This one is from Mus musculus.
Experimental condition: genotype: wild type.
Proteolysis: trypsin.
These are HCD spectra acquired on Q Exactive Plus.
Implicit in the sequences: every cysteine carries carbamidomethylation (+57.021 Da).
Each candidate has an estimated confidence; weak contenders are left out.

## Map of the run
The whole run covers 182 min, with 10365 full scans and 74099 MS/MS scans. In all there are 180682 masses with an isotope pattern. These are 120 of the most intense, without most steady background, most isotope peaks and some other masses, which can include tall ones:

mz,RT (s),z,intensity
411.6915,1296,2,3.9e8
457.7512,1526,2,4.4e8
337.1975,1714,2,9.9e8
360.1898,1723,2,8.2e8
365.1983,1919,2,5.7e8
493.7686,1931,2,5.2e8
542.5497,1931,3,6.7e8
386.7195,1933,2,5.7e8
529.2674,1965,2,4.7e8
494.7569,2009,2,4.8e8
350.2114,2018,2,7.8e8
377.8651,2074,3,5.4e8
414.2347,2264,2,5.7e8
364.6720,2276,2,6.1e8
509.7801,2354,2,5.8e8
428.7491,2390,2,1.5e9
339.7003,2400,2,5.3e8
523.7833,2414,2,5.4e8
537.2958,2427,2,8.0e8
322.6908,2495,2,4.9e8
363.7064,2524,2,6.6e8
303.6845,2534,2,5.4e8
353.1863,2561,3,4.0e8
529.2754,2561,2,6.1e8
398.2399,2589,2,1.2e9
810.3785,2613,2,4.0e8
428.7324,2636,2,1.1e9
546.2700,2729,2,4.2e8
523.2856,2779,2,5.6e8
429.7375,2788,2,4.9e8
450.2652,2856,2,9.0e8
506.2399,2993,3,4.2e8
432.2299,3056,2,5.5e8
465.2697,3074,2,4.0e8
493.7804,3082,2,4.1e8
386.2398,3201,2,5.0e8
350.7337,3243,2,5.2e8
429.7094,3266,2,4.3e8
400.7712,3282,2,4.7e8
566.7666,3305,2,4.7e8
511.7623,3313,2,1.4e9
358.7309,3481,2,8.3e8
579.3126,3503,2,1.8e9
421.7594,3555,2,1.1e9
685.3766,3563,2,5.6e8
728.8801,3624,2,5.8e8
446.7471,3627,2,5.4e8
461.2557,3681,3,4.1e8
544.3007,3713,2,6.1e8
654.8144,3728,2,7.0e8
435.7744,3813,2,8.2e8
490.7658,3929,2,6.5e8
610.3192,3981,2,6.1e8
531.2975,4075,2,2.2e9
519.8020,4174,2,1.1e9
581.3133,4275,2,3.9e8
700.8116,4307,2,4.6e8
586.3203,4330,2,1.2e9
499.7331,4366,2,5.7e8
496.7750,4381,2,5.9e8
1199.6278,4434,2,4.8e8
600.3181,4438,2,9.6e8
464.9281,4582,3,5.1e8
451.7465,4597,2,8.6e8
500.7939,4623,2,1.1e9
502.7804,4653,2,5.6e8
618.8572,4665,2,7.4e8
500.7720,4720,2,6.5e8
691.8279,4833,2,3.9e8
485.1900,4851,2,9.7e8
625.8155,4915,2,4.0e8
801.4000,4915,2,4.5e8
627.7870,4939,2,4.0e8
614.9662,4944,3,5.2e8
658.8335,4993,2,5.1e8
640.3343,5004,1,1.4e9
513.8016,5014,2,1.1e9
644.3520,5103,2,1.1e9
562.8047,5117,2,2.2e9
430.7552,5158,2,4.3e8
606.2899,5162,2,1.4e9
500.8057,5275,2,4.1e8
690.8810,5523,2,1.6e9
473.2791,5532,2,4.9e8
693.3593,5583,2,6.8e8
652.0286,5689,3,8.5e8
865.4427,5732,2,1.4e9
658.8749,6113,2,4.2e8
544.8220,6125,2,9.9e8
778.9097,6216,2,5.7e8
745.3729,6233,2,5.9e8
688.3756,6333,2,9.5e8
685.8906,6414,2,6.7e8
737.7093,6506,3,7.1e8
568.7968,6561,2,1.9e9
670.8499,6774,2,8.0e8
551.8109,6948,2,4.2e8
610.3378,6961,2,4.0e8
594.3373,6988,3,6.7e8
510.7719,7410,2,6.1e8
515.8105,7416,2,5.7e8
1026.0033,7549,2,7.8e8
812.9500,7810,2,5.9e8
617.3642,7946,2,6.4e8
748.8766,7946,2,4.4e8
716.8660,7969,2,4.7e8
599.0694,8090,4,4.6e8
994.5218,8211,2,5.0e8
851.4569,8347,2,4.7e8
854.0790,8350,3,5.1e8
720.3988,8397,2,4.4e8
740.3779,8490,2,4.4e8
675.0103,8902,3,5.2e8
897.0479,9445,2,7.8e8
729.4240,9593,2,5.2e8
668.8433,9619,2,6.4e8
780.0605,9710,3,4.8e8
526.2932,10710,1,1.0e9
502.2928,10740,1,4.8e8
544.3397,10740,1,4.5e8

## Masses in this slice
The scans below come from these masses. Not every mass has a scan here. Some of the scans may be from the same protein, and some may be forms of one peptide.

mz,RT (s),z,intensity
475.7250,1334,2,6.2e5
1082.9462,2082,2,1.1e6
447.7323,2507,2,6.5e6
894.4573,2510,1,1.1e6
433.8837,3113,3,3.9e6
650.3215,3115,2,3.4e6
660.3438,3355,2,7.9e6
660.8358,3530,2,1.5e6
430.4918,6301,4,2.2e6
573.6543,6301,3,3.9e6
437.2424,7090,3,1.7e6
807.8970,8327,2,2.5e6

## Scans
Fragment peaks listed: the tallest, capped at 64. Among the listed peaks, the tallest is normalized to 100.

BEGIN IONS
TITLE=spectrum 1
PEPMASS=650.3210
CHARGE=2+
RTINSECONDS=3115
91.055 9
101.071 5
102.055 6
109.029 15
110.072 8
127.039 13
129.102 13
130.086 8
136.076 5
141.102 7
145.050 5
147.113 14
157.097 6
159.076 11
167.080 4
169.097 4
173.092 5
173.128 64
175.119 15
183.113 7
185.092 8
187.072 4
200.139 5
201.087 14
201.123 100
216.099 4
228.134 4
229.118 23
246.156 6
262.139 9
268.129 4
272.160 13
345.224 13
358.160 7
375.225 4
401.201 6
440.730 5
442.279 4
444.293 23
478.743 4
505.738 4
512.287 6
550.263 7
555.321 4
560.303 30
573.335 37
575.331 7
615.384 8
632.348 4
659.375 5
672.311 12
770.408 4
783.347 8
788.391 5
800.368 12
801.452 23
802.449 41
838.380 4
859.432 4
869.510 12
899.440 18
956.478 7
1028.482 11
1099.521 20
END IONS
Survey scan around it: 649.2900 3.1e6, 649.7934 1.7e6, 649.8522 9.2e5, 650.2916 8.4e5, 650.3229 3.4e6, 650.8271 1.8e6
What each peak is: y1 147.113, y2 262.139, y3 375.225, y4 512.287, y5 672.311, y6 800.368, y7 899.440, y8 1028.482, y9 1099.521, y9++ 550.263, b2 201.123, b3 272.160, b4 401.201, y1-H2O 129.102, y1-NH3 130.086, y6-NH3 783.347, y8-H2O++ 505.738, b2-H2O 183.113, a2 173.128, internal AE-CO 173.092, internal VQ-CO 200.139, internal AE 201.087, internal VQ 228.134, internal EV 229.118, imm(Q) 101.071, imm(E) 102.055, imm(H) 110.072
Best match: SLAEVQCHLDK [almost certain]

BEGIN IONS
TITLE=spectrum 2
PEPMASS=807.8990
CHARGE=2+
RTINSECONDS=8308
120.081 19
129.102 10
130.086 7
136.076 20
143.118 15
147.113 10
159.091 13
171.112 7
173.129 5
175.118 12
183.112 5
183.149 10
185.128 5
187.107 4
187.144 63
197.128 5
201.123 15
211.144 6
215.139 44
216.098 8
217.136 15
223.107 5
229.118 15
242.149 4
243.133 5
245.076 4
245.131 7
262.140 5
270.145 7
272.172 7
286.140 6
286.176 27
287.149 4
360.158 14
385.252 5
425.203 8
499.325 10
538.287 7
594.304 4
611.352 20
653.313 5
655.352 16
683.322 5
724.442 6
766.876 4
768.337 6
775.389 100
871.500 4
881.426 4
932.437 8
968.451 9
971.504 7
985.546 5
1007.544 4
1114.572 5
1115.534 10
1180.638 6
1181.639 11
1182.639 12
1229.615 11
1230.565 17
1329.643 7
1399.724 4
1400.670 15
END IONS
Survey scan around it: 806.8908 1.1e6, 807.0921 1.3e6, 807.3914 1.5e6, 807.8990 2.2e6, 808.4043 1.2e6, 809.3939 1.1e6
What each peak is: y1 147.113, y2 262.140, y3 425.203, y4 538.287, y5 653.313, y6 768.337, y7 881.426, y8 968.451, y9 1115.534, y10 1230.565, y12 1400.670, b2 215.139, b3 286.176, y1-H2O 129.102, y1-NH3 130.086, b2-H2O 197.128, a2 187.144, internal AVD 286.140, imm(F) 120.081, imm(Y) 136.076
Best match: TIAVDFSLDDIYDK [almost certain]

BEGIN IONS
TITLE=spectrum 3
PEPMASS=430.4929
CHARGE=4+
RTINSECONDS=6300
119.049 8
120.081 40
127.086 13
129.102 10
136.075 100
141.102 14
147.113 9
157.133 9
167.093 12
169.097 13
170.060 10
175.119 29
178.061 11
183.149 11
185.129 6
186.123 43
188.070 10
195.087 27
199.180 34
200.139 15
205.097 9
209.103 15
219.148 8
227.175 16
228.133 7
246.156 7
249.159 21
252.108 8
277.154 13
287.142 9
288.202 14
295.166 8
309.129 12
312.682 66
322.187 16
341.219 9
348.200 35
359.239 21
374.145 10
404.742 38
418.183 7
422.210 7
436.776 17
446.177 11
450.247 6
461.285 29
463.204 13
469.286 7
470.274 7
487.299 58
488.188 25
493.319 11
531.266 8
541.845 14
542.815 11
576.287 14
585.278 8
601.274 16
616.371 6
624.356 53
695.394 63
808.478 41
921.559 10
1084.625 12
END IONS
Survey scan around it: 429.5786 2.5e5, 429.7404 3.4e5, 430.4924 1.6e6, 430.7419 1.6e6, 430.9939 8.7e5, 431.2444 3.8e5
What each peak is: y1 175.119, y2 246.156, y3 359.239, y4 487.299, y5 624.356, y5++ 312.682, y6 695.394, y6++ 348.200, y7 808.478, y7++ 404.742, y8 921.559, y8++ 461.285, y9 1084.625, y9++ 542.815, y4-H2O 469.286, y4-NH3 470.274, a2 186.123, internal LA-CO 157.133, internal GH-CO 167.093, internal LA 185.129, internal GH 195.087, internal IL-CO 199.180, internal NI-CO 200.139, internal AH 209.103, internal IL 227.175, internal NI 228.133, internal IY-CO 249.159, internal HN 252.108, internal IY 277.154, internal GHN 309.129, internal LAH 322.187, internal GHNI 422.210, internal LAHQ 450.247, imm(Y) 136.075
Best match: NVGHNIYILAHQLAR [almost certain]

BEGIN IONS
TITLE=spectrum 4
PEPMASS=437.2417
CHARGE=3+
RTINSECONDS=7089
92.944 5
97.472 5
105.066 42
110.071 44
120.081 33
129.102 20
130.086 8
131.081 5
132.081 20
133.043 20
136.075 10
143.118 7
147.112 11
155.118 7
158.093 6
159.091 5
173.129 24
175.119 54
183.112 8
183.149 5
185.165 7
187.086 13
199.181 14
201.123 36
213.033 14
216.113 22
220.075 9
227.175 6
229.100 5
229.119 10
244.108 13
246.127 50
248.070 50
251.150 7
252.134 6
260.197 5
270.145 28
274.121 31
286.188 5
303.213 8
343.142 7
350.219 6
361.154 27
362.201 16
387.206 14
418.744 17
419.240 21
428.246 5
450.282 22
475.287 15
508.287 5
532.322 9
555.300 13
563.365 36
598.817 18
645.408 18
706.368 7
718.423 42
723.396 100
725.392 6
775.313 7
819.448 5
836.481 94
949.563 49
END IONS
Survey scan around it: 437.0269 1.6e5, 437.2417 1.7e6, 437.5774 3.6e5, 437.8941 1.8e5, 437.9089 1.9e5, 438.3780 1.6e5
What each peak is: y1 175.119, y2 303.213, y3 450.282, y4 563.365, y5 723.396, y5++ 362.201, y6 836.481, y6++ 418.744, y7 949.563, y7++ 475.287, y8++ 555.300, y9++ 598.817, b2 201.123, b3 361.154, y1-NH3 158.093, y2-NH3 286.188, y5-NH3 706.368, y6-NH3 819.448, b2-H2O 183.112, b3-H2O 343.142, a2 173.129, internal LL-CO 199.181, internal SC-CO 220.075, internal LL 227.175, internal CL-CO 246.127, internal SC 248.070, internal CL 274.121, internal CLL 387.206, imm(F) 120.081, imm(C(cam)) 133.043
Best match: ISCLLCIFKR [almost certain]

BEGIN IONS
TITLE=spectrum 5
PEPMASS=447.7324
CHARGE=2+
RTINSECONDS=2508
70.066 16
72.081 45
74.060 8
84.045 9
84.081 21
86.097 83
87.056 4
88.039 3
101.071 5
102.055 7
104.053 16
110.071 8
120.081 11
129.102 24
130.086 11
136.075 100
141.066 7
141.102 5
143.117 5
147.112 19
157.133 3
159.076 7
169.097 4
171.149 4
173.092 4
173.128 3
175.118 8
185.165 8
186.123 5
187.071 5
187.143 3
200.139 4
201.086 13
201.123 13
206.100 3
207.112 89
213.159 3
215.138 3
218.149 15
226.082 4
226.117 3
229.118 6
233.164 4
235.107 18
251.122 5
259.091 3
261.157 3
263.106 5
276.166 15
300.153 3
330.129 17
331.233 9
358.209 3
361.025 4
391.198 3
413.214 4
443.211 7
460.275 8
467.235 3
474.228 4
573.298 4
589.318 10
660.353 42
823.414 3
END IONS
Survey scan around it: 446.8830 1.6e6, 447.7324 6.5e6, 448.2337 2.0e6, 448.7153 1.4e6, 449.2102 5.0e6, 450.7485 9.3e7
What each peak is: y1 147.112, y2 218.149, y3 331.233, y4 460.275, y5 589.318, y6 660.353, y7 823.414, b2 235.107, y1-H2O 129.102, y1-NH3 130.086, y2-H2O 200.139, y2-NH3 201.123, a2 207.112, internal AE-CO 173.092, internal AE 201.086, internal EE 259.091, internal AEE 330.129, internal AEEL 443.211, imm(E-H2O) 84.045, imm(K-NH3) 84.081, imm(L/I) 86.097, imm(E) 102.055, imm(Y) 136.075
Best match: AYAEELAK [almost certain]

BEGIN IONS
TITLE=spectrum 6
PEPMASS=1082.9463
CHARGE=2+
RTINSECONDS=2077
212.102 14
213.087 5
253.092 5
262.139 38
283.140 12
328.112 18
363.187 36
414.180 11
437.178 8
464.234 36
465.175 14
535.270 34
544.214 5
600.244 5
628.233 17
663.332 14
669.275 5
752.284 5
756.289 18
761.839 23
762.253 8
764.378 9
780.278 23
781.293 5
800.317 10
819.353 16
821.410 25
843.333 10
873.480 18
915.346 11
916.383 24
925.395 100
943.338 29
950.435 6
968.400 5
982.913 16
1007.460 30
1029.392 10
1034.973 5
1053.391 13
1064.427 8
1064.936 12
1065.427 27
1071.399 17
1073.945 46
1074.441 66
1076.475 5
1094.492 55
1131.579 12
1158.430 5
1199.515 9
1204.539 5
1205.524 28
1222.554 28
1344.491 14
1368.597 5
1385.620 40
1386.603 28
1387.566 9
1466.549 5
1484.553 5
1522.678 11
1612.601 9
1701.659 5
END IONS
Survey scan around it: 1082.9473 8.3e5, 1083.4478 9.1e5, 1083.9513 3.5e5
What each peak is: y2 262.139, y3 363.187, y4 464.234, y5 535.270, y6 663.332, y7 764.378, y9 950.435, y10 1007.460, y11 1094.492, y12 1222.554, y13 1385.620, y14 1522.678, y14++ 761.839, y15++ 819.353, y17++ 925.395, y18++ 982.913, b7 780.278, b8 943.338, b9 1071.399, b10 1158.430, b12 1344.491, b16 1701.659, y11-H2O 1076.475, y12-H2O 1204.539, y12-NH3 1205.524, y13-NH3 1368.597, y17-H2O++ 916.383, b9-H2O 1053.391, b14-H2O 1484.553, b15-H2O 1612.601, a7 752.284, a8 915.346, precursor-H2O++ 1073.945, precursor-NH3++ 1074.441, internal DP 213.087, internal DH 253.092, internal DPD 328.112, internal PDDH 465.175, internal DHYQ 544.214, internal PDDHY 628.233, internal PDDHYQ 756.289
Best match: EADPDDHYQSGEGTQATTDK [almost certain]

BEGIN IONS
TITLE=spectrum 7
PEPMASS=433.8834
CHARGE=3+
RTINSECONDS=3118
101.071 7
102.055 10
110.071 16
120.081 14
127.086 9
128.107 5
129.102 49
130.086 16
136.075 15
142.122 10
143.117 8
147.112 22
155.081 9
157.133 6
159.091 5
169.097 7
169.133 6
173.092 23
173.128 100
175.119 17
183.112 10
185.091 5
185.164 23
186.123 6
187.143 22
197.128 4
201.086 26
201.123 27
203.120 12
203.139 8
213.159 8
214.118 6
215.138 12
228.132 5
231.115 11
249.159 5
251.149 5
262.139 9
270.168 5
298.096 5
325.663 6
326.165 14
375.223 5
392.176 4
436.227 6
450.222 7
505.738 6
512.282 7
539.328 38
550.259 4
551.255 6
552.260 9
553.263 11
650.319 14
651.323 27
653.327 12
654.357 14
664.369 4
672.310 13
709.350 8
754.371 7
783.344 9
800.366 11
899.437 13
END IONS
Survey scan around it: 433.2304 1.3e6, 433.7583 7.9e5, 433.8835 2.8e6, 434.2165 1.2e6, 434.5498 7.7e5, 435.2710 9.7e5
Same neutral mass as scan 1, at another charge and at about the same time. Recurring here: that scan's y1, y2, y3, y4, y5, y6, y7 and y9++.
What each peak is: y1 147.112, y2 262.139, y3 375.223, y4 512.282, y5 672.310, y6 800.366, y7 899.437, y7++ 450.222, y9++ 550.259, b2 201.123, y1-H2O 129.102, y1-NH3 130.086, y6-NH3 783.344, y6-NH3++ 392.176, y8-H2O++ 505.738, b2-H2O 183.112, a2 173.128, precursor++ 650.319, imm(Q) 101.071, imm(E) 102.055, imm(H) 110.071
Best match: SLAEVQCHLDK [almost certain]

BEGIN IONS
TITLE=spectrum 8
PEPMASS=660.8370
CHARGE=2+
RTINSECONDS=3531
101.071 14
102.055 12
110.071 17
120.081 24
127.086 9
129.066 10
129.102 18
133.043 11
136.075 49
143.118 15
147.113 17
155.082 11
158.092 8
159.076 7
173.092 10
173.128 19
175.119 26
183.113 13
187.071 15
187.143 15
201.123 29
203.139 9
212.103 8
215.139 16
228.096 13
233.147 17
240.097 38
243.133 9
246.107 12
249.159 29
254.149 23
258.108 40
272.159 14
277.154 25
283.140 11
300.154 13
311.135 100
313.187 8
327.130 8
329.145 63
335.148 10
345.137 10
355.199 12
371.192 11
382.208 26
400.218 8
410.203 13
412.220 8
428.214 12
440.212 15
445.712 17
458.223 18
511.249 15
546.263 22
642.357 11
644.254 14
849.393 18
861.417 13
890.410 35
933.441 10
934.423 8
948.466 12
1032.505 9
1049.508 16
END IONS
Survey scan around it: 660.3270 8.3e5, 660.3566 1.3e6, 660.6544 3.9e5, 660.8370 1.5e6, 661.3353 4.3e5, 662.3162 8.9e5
What each peak is: y1 147.113, y8 849.393, y9 948.466, y10 1049.508, b2 173.092, b3 272.159, b9 890.410, y1-H2O 129.102, b2-H2O 155.082, b3-H2O 254.149, b4-H2O 355.199
Best match: ATVTVN(deam)TSDLGNK [about even]; else ATVTVNTSDLGN(deam)K [less likely]

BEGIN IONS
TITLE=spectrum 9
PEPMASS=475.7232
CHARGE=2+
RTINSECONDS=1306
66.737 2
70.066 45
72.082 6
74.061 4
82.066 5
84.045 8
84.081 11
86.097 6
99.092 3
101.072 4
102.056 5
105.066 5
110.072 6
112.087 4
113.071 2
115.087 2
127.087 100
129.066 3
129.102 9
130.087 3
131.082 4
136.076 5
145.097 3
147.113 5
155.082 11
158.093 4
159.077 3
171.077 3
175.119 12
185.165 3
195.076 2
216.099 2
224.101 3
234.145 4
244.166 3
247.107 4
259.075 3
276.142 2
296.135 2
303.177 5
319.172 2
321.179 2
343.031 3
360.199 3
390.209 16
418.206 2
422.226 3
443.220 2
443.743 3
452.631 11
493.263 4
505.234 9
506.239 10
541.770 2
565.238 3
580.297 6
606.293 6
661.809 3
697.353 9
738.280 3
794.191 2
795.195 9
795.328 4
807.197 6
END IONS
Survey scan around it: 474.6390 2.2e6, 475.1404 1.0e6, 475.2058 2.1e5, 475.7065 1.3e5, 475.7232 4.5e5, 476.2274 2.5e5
What each peak is: y1 147.113, y2 234.145, y3 321.179, y4 422.226, y5 493.263, y6 580.297, y1-H2O 129.102, y1-NH3 130.087, a1 84.045, a2 171.077, imm(T) 74.061, imm(K-NH3) 84.081, imm(Q) 101.072
Best match: (pyro)-QSATSATSSK [highly likely]

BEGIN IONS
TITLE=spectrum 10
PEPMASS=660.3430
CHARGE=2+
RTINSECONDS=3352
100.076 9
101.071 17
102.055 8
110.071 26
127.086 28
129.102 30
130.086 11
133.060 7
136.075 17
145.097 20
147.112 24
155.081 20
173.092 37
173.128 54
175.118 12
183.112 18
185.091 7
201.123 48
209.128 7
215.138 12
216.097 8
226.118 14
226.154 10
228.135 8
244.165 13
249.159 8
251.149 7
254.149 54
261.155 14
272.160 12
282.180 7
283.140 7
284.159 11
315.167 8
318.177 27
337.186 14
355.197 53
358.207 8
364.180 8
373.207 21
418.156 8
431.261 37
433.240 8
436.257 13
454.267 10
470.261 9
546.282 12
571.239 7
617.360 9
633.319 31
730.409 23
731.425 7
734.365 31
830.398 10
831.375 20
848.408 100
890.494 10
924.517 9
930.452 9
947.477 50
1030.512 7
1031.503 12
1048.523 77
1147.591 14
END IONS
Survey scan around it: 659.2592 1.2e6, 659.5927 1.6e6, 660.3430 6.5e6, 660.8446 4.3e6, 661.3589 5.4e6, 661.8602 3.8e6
What each peak is: y1 147.112, y2 261.155, y3 318.177, y4 431.261, y5 546.282, y6 633.319, y7 734.365, y8 848.408, y9 947.477, y10 1048.523, y11 1147.591, b2 173.092, b3 272.160, b4 373.207, y1-H2O 129.102, y1-NH3 130.086, y8-H2O 830.398, y8-NH3 831.375, y9-NH3 930.452, y10-H2O 1030.512, y10-NH3 1031.503, b2-H2O 155.081, b3-H2O 254.149, b4-H2O 355.197, b5-H2O 454.267, a2 145.097, a3 244.165, internal TV-CO 173.128, internal TV-H2O 183.112, internal TV 201.123, internal NT 216.097, internal TVN 315.167, internal NTSD 418.156
Best match: ATVTVNTSDLGNK [almost certain]

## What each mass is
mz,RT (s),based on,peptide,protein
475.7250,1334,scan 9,(pyro)-QSATSATSSK,Itpr1 (or a close relative)
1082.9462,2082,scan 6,EADPDDHYQSGEGTQATTDK,Itpr1
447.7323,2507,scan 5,AYAEELAK,Hsd17b12
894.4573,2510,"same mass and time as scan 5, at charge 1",AYAEELAK,Hsd17b12
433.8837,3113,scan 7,SLAEVQCHLDK,Itpr1
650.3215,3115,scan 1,SLAEVQCHLDK,Itpr1
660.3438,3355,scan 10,ATVTVNTSDLGNK,Itpr1
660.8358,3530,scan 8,ATVTVN(deam)TSDLGNK (site uncertain),Itpr1
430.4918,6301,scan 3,NVGHNIYILAHQLAR,Itpr1
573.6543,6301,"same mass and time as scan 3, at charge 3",NVGHNIYILAHQLAR,Itpr1
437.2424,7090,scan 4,ISCLLCIFKR,Itpr1
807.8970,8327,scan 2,TIAVDFSLDDIYDK,Hsd17b12

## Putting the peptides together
- Scans 1, 3, 4, 6, 7, 8, 9 and 10: 6 peptides of Inositol 1,4,5-trisphosphate-gated calcium channel ITPR1 (Itpr1, P11881). These scans cover residues 270-279, 990-999, 1790-1800, 1872-1884, 1932-1951 and 2150-2164 of its 2749 residues. 1 of the peptides could also come from a close relative.
- Scans 2 and 5: 2 peptides of Very-long-chain 3-oxoacyl-CoA reductase (Hsd17b12, O70503). These scans cover residues 65-72 and 104-117 of its 312 residues.